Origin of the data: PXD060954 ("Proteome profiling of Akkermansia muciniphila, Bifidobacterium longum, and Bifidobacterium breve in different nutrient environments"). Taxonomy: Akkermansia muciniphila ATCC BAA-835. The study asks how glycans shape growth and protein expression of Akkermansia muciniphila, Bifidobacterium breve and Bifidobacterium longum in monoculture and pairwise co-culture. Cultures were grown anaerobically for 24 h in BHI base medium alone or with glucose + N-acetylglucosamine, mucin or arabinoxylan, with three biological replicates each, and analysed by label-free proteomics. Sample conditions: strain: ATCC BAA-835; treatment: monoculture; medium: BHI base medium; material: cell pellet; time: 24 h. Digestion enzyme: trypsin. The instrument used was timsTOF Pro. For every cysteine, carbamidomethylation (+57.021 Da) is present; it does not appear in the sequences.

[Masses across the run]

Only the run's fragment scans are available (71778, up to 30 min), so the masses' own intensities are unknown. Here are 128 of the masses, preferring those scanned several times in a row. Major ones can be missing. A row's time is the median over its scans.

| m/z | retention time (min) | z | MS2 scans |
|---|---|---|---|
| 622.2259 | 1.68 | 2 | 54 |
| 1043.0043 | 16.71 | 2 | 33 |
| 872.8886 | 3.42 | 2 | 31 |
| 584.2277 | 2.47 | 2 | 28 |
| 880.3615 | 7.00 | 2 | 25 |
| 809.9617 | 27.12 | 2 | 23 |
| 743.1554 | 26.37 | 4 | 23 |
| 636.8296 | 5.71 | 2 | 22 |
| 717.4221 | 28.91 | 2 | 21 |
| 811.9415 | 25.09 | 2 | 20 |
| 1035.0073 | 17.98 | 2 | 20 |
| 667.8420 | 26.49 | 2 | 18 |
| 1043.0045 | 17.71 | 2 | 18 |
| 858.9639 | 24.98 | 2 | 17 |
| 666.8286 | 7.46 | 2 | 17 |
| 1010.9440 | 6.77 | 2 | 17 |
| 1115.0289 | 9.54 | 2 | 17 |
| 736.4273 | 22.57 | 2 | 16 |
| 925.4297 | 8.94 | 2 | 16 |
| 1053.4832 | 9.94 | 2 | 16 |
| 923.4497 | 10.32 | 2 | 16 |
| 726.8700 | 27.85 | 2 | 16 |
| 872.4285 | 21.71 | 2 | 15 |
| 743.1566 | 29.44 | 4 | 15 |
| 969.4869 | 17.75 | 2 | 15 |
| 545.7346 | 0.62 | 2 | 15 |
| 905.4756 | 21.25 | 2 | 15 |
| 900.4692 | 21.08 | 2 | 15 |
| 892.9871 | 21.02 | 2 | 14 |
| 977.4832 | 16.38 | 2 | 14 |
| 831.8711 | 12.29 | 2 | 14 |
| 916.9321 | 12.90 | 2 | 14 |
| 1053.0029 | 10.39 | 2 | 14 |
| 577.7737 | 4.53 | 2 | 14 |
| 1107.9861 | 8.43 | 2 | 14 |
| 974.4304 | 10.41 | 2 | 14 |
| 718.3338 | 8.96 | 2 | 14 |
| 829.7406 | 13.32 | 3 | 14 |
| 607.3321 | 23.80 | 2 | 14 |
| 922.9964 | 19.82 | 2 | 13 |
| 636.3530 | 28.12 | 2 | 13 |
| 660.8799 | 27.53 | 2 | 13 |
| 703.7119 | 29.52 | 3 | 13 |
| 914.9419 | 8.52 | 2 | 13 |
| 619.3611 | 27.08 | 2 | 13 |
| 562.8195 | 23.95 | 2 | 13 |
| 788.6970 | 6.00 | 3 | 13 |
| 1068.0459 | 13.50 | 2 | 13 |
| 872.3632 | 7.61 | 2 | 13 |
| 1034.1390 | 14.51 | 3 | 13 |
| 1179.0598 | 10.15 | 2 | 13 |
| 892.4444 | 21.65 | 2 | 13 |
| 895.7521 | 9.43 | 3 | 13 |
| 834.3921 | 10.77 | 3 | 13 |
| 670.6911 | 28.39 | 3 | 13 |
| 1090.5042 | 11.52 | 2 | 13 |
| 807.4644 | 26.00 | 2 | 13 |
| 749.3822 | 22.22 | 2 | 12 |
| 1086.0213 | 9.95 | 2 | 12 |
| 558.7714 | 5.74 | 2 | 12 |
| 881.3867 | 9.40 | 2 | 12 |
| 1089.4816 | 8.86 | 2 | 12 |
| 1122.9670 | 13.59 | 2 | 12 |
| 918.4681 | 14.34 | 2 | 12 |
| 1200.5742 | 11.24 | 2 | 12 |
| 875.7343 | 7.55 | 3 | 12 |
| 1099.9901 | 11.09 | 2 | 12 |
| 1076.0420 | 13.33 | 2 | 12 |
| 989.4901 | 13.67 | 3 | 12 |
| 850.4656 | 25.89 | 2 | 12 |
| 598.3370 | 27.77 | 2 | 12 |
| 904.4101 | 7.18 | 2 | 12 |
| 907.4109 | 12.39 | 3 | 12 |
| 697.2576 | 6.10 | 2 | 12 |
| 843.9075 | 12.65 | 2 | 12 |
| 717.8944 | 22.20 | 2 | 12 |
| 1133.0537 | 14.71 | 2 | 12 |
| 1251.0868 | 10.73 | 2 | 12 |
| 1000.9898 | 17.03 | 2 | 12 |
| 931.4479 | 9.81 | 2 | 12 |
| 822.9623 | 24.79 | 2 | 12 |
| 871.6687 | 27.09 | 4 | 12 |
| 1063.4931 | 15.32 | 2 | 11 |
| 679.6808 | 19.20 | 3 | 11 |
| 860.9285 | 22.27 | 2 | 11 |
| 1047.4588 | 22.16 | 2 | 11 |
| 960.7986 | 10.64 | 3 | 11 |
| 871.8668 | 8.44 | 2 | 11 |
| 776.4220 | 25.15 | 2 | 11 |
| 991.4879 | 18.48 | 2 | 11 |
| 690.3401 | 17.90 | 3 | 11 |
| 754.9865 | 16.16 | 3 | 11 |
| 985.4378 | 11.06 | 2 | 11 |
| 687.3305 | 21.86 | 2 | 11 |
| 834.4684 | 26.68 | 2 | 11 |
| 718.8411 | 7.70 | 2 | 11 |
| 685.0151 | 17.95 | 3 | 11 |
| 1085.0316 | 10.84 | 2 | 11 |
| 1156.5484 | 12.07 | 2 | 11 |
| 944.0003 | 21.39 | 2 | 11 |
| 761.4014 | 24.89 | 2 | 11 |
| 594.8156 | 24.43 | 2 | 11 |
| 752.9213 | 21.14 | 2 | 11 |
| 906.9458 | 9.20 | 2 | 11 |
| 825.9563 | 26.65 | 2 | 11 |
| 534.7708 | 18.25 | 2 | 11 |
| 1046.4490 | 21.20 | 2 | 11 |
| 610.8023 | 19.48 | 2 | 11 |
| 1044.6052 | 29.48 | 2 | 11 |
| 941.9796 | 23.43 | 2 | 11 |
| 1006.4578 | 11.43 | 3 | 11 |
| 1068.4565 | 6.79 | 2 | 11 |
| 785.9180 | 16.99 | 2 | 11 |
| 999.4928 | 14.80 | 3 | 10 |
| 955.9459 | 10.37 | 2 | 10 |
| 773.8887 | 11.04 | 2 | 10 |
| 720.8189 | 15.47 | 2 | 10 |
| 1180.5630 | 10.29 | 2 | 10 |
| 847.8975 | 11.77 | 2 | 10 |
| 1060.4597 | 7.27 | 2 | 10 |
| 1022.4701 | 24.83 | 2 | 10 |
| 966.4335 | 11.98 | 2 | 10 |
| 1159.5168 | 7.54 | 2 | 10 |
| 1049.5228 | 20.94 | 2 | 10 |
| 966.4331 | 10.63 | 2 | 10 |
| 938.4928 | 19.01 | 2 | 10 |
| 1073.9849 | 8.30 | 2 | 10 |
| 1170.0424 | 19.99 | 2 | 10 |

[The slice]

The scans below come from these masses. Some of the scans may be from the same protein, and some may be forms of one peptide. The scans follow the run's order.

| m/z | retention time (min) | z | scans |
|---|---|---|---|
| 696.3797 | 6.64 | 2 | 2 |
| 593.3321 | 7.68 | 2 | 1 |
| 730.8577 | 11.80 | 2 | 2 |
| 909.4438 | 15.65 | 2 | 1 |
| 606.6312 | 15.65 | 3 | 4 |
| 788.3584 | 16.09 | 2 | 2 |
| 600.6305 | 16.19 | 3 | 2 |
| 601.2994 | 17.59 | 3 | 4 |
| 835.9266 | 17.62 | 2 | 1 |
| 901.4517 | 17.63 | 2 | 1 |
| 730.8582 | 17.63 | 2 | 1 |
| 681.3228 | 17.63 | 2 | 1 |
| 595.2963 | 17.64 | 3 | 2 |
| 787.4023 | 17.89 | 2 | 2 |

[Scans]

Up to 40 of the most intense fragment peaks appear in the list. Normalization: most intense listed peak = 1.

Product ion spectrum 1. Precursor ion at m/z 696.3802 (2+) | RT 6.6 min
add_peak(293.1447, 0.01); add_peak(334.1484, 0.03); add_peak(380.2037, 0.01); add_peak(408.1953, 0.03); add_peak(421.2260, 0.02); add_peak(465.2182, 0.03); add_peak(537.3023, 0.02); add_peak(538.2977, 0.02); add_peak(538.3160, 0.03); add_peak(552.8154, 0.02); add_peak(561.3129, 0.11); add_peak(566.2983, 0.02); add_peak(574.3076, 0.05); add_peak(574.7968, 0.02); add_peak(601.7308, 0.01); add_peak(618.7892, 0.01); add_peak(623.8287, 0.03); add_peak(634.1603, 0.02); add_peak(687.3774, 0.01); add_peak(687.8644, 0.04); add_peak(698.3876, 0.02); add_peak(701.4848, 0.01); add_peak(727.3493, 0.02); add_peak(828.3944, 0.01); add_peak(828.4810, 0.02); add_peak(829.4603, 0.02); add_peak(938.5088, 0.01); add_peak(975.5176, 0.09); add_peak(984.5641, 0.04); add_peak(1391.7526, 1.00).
Ion assignments: a4 = 380.2037; b4 = 408.1953; b5 = 465.2182; y10++ = 561.3129; parent-H2O++ = 687.3774; parent-NH3++ = 687.8644; b7 = 727.3493; y7 = 828.4810; y9 = 984.5641; parent = 1391.7526
Best candidate: GNVHGVYKPGHVK, probability 90%

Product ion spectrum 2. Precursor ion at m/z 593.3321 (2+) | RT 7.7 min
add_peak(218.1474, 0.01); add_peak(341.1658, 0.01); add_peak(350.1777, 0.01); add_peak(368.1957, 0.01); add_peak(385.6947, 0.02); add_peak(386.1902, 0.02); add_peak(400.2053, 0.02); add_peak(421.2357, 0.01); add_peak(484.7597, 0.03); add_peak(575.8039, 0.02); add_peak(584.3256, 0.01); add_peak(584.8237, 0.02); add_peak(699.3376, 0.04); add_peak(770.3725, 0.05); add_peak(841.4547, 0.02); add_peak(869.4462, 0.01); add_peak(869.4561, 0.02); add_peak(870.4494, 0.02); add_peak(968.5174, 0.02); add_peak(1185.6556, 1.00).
Ion assignments: y2 = 218.1474; b6-H2O++ = 341.1658; b6++ = 350.1777; b3-NH3 = 368.1957; b7++ = 385.6947; b9++ = 484.7597; parent-H2O++ = 584.3256; parent-NH3++ = 584.8237; b6 = 699.3376; b7 = 770.3725; a8 = 841.4547; b8 = 869.4462; b9 = 968.5174; parent = 1185.6556
Best candidate: LRDGQEAVVAK, probability 80%; something unlisted, probability 20%

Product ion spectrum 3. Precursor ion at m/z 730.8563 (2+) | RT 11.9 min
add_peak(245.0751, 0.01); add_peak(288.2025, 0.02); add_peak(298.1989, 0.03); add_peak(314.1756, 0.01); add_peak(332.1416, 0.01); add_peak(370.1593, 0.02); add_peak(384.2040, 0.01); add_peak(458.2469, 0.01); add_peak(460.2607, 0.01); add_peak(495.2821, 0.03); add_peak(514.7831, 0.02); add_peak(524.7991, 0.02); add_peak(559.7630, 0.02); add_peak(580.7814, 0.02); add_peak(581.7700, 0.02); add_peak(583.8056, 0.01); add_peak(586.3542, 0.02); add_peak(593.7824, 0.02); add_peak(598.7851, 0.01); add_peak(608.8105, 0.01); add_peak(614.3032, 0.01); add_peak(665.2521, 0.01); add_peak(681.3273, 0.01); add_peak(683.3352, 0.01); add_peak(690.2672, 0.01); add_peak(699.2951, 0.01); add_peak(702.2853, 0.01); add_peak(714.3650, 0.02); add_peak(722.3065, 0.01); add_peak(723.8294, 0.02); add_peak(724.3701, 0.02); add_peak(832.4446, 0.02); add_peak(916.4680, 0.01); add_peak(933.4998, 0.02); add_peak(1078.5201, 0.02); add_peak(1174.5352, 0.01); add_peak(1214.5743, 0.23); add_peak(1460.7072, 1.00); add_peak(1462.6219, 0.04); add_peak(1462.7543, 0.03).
Ion assignments: y2 = 288.2025; b3 = 384.2040; y12-H2O++ = 598.7851; y13++ = 681.3273; y6-H2O = 714.3650; y12 = 1214.5743; parent = 1460.7072
Best candidate: VFHGGSGSELSDIR, probability 55%; something unlisted, probability 45%

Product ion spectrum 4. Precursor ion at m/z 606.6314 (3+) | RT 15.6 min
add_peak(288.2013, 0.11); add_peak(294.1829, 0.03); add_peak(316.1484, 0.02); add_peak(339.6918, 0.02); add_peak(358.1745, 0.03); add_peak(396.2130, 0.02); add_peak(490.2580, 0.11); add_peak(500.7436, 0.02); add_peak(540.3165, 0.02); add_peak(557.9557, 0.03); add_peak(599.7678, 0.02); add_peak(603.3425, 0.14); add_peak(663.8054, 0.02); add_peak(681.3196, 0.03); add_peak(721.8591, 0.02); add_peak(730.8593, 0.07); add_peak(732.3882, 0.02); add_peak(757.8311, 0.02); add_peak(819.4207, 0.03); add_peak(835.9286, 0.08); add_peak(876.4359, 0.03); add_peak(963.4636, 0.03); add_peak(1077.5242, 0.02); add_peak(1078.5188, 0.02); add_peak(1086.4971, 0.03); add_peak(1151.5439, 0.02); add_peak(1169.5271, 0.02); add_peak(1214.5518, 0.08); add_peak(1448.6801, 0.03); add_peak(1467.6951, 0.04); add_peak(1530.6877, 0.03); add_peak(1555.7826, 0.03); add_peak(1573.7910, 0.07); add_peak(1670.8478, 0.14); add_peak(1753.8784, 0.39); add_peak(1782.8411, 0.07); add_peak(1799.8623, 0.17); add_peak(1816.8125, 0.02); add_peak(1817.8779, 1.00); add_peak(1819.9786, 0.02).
Ion assignments: y2 = 288.2013; internal LSD = 316.1484; b3 = 358.1745; y4 = 490.2580; b5-CH4SO = 540.3165; y5 = 603.3425; y13++ = 681.3196; y14-H2O++ = 721.8591; y14++ = 730.8593; y6 = 732.3882; y7 = 819.4207; y16++ = 835.9286; y8 = 876.4359; y9 = 963.4636; y11 = 1077.5242; y11 isotope = 1078.5188; b11 = 1086.4971; b12-CH4SO = 1151.5439; y12 = 1214.5518; b15 = 1530.6877; y15-H2O = 1555.7826; y15 = 1573.7910; y16 = 1670.8478; parent = 1817.8779
Best candidate: M(+15.99)PLVFHGGSGSELSDIR, probability 99%

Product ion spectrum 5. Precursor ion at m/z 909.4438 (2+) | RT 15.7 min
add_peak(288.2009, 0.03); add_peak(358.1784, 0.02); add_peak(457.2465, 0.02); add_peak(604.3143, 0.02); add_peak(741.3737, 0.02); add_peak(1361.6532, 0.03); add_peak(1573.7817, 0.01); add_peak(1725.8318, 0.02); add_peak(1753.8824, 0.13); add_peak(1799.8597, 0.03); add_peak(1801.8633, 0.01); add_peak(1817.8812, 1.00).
Same neutral mass as scan 4, in a different charge state and at about the same time. Shared peaks include that scan's b3, y2 and y15.
Ion assignments: y2 = 288.2009; b3 = 358.1784; b4 = 457.2465; b5 = 604.3143; b6 = 741.3737; y15 = 1573.7817; parent = 1817.8812
Best candidate: M(+15.99)PLVFHGGSGSELSDIR, probability 90%

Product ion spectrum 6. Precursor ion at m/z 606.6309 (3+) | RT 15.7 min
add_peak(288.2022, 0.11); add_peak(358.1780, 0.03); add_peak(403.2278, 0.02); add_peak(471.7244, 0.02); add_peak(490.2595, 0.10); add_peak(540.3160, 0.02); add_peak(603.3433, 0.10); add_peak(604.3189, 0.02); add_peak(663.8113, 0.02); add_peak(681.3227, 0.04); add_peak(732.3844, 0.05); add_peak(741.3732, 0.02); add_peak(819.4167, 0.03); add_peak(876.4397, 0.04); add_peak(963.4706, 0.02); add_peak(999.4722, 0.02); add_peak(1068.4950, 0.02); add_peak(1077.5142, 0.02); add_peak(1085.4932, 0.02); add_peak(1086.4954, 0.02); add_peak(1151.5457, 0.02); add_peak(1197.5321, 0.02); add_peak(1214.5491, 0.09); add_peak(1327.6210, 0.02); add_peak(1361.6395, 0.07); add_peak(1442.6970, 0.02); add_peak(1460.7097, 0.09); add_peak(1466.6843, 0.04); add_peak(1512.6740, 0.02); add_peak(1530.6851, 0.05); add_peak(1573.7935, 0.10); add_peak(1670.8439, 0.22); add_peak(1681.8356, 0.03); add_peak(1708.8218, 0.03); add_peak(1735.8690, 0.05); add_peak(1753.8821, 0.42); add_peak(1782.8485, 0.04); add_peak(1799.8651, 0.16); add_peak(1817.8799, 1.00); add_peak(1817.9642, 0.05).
The same precursor as scan 4 and at about the same time. Shared peaks include that scan's y6, y7, y8, y9, y11, y13++, y15 and y16.
Ion assignments: y2 = 288.2022; b3 = 358.1780; y3 = 403.2278; b9++ = 471.7244; y4 = 490.2595; b5-CH4SO = 540.3160; y5 = 603.3433; b5 = 604.3189; y13++ = 681.3227; y6 = 732.3844; b6 = 741.3732; y7 = 819.4167; y8 = 876.4397; y9 = 963.4706; b10 = 999.4722; b11-H2O = 1068.4950; y11 = 1077.5142; b11 = 1086.4954; b12-CH4SO = 1151.5457; b12-H2O = 1197.5321; y13 = 1361.6395; y14-H2O = 1442.6970; y14 = 1460.7097; b15-CH4SO = 1466.6843; b15-H2O = 1512.6740; b15 = 1530.6851; y15 = 1573.7935; y16 = 1670.8439; parent = 1817.8799
Best candidate: M(+15.99)PLVFHGGSGSELSDIR, probability 99%

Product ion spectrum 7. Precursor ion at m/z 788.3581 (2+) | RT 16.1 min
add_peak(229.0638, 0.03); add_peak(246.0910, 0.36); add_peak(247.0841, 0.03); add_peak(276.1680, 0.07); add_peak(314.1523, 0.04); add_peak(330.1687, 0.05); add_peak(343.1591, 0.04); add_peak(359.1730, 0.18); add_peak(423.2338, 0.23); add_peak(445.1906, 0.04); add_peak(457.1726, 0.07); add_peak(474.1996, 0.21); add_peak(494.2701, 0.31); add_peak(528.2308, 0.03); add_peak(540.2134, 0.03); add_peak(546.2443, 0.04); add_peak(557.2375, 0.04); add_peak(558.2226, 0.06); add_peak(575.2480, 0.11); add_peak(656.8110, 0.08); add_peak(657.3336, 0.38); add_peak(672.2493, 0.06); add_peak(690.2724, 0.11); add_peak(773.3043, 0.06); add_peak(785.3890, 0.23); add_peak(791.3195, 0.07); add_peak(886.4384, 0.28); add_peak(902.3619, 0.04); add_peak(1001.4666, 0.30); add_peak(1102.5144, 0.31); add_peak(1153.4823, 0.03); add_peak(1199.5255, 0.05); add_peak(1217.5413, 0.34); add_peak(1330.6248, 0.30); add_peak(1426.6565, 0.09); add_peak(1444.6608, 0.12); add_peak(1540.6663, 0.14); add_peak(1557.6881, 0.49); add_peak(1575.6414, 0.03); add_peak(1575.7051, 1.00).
Ion assignments: b2-NH3 = 229.0638; b2 = 246.0910; y2 = 276.1680; internal NID = 343.1591; b3 = 359.1730; y3 = 423.2338; internal IDTD = 445.1906; b4-NH3 = 457.1726; b4 = 474.1996; y4 = 494.2701; b5-H2O = 557.2375; b5-NH3 = 558.2226; b5 = 575.2480; y11-H2O++ = 656.8110; y5 = 657.3336; b6 = 690.2724; b7-H2O = 773.3043; y6 = 785.3890; b7 = 791.3195; y7 = 886.4384; b8-NH3 = 902.3619; y8 = 1001.4666; y9 = 1102.5144; b10 = 1153.4823; y10-H2O = 1199.5255; y10 = 1217.5413; y11 = 1330.6248; y12-H2O = 1426.6565; y12 = 1444.6608; parent = 1575.7051
Best candidate: MNIDTDTQYAFTR, probability 99%

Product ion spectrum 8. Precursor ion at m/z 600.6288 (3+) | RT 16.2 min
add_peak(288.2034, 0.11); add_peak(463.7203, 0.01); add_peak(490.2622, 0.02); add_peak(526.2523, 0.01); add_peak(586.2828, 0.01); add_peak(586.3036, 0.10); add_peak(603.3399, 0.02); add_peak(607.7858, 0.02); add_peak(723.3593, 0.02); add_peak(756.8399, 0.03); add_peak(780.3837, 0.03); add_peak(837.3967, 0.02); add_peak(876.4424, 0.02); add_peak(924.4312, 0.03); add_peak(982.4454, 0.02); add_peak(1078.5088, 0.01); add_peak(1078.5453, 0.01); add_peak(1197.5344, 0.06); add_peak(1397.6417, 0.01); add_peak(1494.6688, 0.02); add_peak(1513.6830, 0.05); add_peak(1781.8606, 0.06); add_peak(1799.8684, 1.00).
Ion assignments: no ion series assigned
Best candidate: no peptide assigned

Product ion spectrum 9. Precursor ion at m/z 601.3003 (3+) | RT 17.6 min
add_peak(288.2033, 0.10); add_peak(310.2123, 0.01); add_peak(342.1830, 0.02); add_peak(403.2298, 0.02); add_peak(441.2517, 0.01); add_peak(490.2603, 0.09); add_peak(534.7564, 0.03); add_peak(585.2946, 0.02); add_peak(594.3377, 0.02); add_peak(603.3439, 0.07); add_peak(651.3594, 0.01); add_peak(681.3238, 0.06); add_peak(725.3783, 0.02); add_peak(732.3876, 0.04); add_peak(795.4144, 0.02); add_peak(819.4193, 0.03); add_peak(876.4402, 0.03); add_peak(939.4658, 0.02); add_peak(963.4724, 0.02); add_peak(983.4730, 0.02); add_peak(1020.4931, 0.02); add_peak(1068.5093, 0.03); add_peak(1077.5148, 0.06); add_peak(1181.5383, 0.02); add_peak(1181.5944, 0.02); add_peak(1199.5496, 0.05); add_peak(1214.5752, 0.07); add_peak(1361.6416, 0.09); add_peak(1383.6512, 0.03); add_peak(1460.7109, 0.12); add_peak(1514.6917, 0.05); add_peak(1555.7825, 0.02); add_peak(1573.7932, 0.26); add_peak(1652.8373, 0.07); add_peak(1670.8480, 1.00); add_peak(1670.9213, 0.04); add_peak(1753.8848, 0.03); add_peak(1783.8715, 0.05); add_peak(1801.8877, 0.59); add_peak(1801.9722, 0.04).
Relative to scan 6, this peptide measures about 15.99 Da lighter. Shared peaks include that scan's y8, y9, y11, y13, y13++, y14, y15 and y16. Shifted by that mass: that scan's b3 to 342.1830, b6 to 725.3783, b10 to 983.4730, b15 to 1514.6917.
Ion assignments: y2 = 288.2033; internal PLV = 310.2123; b3 = 342.1830; y3 = 403.2298; b4 = 441.2517; y4 = 490.2603; internal PLVFH = 594.3377; y5 = 603.3439; internal PLVFHG = 651.3594; y13++ = 681.3238; b6 = 725.3783; y6 = 732.3876; y7 = 819.4193; y8 = 876.4402; y9 = 963.4724; b10 = 983.4730; y10 = 1020.4931; y11 = 1077.5148; b12-H2O = 1181.5383; b12 = 1199.5496; y12 = 1214.5752; y13 = 1361.6416; y14 = 1460.7109; b15 = 1514.6917; y15-H2O = 1555.7825; y15 = 1573.7932; y16-H2O = 1652.8373; y16 = 1670.8480; parent = 1801.8877
Best candidate: MPLVFHGGSGSELSDIR, probability 99%

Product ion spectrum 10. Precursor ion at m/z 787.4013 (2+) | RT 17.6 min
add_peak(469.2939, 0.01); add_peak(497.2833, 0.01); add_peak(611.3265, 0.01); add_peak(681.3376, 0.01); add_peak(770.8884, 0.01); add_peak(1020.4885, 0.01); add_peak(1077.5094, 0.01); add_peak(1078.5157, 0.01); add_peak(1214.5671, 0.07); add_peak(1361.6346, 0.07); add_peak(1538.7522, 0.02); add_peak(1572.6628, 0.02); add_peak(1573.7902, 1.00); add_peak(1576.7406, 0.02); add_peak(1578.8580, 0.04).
Compared with scan 9, the neutral mass is about 228.09 Da lighter. The peaks in common include scan 9's y10, y11, y12 and y13. Moved by the same mass: that scan's b6 to 497.2833 (b4 here).
Ion assignments: b4 = 497.2833; b6 = 611.3265; y10 = 1020.4885; y11 = 1077.5094; y11 isotope = 1078.5157; y12 = 1214.5671; y13 = 1361.6346; parent = 1573.7902
Best candidate: LVFHGGSGSELSDIR, probability 90%

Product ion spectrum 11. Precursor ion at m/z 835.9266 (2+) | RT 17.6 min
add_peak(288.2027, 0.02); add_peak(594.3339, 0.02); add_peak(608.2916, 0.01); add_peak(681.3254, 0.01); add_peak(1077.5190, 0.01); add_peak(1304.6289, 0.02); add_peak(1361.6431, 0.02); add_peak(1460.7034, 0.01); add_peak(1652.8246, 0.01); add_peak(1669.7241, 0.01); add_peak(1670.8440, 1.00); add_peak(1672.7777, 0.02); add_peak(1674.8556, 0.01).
Compared with scan 10, the neutral mass is about 97.05 Da heavier. Shared peaks include that scan's y11 and y13. Shifted by that mass: scan 10's b4 to 594.3339 (b5 here).
Ion assignments: y2 = 288.2027; b5 = 594.3339; y13++ = 681.3254; y11 = 1077.5190; y13 = 1361.6431; y14 = 1460.7034; parent = 1670.8440
Best candidate: PLVFHGGSGSELSDIR, probability 90%

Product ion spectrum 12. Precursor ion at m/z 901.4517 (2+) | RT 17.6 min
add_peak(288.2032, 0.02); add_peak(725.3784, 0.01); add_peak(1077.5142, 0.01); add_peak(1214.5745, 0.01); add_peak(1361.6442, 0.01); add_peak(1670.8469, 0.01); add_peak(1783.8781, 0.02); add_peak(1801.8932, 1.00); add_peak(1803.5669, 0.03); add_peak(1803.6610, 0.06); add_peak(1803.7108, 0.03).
Same neutral mass as scan 9, at another charge and at about the same time. Shared peaks include scan 9's b6, y2, y11, y12, y13 and y16.
Ion assignments: y2 = 288.2032; b6 = 725.3784; y11 = 1077.5142; y12 = 1214.5745; y13 = 1361.6442; y16 = 1670.8469; parent = 1801.8932
Best candidate: MPLVFHGGSGSELSDIR, probability 90%

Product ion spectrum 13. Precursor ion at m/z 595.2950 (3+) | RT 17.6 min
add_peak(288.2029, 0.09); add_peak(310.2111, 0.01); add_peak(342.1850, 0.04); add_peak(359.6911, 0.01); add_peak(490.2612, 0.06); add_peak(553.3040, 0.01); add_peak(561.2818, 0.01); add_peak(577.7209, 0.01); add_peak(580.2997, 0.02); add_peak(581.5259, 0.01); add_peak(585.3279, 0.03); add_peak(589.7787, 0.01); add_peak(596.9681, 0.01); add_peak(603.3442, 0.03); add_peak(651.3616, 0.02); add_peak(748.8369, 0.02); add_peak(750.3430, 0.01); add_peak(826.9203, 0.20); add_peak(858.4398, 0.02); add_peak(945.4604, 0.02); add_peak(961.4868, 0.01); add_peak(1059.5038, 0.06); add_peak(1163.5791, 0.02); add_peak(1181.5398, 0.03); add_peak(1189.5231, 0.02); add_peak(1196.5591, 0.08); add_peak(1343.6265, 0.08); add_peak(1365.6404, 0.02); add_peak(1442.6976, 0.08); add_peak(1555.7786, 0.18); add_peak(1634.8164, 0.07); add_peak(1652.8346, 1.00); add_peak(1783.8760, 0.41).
Ion assignments: y2 = 288.2029; internal PLV = 310.2111; b3 = 342.1850; y4 = 490.2612; y5-H2O = 585.3279; y12-H2O++ = 589.7787; y5 = 603.3442; internal PLVFHG = 651.3616; b15++ = 748.8369; y16++ = 826.9203; y8 = 858.4398; y9 = 945.4604; y11 = 1059.5038; b12 = 1181.5398; y12 = 1196.5591; y13 = 1343.6265; y14 = 1442.6976; y15 = 1555.7786; y16-H2O = 1634.8164; y16 = 1652.8346; parent = 1783.8760
Best candidate: MPLVFHGGSGS(-18.01)ELSDIR, probability 50%; MPLVFHGGSGSE(-18.01)LSDIR, probability 25%; MPLVFHGGS(-18.01)GSELSDIR, probability 15%
The doubt is over which residue is modified.

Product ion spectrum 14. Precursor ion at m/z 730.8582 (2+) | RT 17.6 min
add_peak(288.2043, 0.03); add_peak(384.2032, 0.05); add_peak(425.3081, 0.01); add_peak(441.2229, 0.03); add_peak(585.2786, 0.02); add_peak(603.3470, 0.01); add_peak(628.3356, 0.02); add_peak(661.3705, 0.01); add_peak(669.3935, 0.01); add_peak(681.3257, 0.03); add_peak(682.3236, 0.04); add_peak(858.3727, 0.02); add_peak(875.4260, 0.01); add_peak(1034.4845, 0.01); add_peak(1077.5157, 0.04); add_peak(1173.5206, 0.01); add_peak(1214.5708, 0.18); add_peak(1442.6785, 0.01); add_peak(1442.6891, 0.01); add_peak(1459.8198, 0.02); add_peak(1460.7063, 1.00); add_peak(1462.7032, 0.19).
Compared with scan 10, the neutral mass is about 113.09 Da lighter. Shared peaks include scan 10's y11 and y12. Moved by the same mass: scan 10's b4 to 384.2032 (b3 here).
Ion assignments: y2 = 288.2043; b3 = 384.2032; b4 = 441.2229; b6 = 585.2786; y5 = 603.3470; y13++ = 681.3257; b9 = 858.3727; y11 = 1077.5157; b12 = 1173.5206; y12 = 1214.5708; parent = 1460.7063
Best candidate: VFHGGSGSELSDIR, probability 99%

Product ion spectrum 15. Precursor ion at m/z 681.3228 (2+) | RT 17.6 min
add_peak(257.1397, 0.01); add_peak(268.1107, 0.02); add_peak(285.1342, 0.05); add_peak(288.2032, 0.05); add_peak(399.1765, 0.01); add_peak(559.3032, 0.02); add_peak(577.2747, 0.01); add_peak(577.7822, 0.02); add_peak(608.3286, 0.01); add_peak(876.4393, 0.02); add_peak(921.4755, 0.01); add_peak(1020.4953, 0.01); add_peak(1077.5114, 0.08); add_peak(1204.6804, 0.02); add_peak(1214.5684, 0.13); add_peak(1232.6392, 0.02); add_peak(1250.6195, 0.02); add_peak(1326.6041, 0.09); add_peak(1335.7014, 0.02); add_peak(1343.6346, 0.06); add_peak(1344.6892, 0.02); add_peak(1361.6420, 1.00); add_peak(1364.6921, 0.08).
Against scan 14, the neutral mass is about 99.07 Da lighter. The peaks in common include scan 14's y2, y11 and y12. Shifted by that mass: that scan's b3 to 285.1342 (b2 here).
Ion assignments: a2 = 257.1397; b2 = 285.1342; y2 = 288.2032; b4 = 399.1765; y8 = 876.4393; y10 = 1020.4953; y11 = 1077.5114; y12 = 1214.5684; parent = 1361.6420
Best candidate: FHGGSGSELSDIR, probability 99%

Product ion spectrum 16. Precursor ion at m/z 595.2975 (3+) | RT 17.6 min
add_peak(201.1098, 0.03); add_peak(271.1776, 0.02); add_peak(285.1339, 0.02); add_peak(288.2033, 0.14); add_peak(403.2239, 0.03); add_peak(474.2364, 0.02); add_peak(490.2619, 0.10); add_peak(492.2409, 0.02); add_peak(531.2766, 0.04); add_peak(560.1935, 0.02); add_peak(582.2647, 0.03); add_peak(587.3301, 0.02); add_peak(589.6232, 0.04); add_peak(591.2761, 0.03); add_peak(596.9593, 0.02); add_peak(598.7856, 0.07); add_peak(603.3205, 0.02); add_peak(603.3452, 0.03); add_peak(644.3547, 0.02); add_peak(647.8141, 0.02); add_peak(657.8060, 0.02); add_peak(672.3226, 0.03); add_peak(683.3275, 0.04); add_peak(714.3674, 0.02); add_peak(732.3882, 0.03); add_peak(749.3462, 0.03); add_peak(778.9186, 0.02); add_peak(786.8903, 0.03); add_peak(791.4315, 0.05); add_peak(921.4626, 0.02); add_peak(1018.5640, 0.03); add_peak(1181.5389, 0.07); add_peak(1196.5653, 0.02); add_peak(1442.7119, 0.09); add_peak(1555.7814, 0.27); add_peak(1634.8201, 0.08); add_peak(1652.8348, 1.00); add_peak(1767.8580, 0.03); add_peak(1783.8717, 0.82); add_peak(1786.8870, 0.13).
Compared with scan 9, the neutral mass is about 18.01 Da lighter. Shared peaks include that scan's y2, y4, y5 and y6. Moved by the same mass, divided by the ion's charge: that scan's b12 to 1181.5389, y12 to 1196.5653, y13++ to 672.3226, y14 to 1442.7119, y15 to 1555.7814.
Ion assignments: y2-NH3 = 271.1776; internal FH = 285.1339; y2 = 288.2033; y4 = 490.2619; b10++ = 492.2409; b12-H2O++ = 582.2647; parent-NH3+++ = 589.6232; b12++ = 591.2761; y12++ = 598.7856; y5 = 603.3452; b13++ = 647.8141; y13++ = 672.3226; y6 = 732.3882; b12 = 1181.5389; y12 = 1196.5653; y14 = 1442.7119; y15 = 1555.7814; y16-H2O = 1634.8201; y16 = 1652.8348; parent = 1783.8717
Best candidate: MPLVFHGGSGS(-18.01)ELSDIR, probability 75%; MPLVFHGGS(-18.01)GSELSDIR, probability 10%; something unlisted, probability 15%
The doubt is over which residue is modified.

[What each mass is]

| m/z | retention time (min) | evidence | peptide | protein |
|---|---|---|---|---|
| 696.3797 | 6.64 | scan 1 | GNVHGVYKPGHVK | Fructose-bisphosphate aldolase (B2UQ23) |
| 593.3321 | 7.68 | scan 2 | LRDGQEAVVAK (uncertain) | Fructose-bisphosphate aldolase (B2UQ23), if the peptide is right |
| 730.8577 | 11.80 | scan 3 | VFHGGSGSELSDIR (uncertain) | Fructose-bisphosphate aldolase (B2UQ23), if the peptide is right |
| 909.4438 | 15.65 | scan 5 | M(+15.99)PLVFHGGSGSELSDIR | Fructose-bisphosphate aldolase (B2UQ23) |
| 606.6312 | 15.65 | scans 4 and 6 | M(+15.99)PLVFHGGSGSELSDIR | Fructose-bisphosphate aldolase (B2UQ23) |
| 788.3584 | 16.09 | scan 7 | MNIDTDTQYAFTR | Fructose-bisphosphate aldolase (B2UQ23) |
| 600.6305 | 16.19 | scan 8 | unlabelled | - |
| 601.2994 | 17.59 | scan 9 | MPLVFHGGSGSELSDIR | Fructose-bisphosphate aldolase (B2UQ23) |
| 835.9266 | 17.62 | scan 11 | PLVFHGGSGSELSDIR | Fructose-bisphosphate aldolase (B2UQ23) |
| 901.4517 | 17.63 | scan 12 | MPLVFHGGSGSELSDIR | Fructose-bisphosphate aldolase (B2UQ23) |
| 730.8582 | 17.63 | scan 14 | VFHGGSGSELSDIR | Fructose-bisphosphate aldolase (B2UQ23) |
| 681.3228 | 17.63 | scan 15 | FHGGSGSELSDIR | Fructose-bisphosphate aldolase (B2UQ23) |
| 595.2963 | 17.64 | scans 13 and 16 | MPLVFHGGSGS(-18.01)ELSDIR (site uncertain) | Fructose-bisphosphate aldolase (B2UQ23) |
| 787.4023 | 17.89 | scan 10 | LVFHGGSGSELSDIR | Fructose-bisphosphate aldolase (B2UQ23) |

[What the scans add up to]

- Scans 1, 4, 5, 6, 7, 9, 10, 11, 12, 13, 14, 15 and 16: 7 peptides of Fructose-bisphosphate aldolase (Amuc_0721, B2UQ23). These scans cover residues 209-221, 244-260 and 270-282 of its 343 residues. Scans 2 and 3 may belong here too.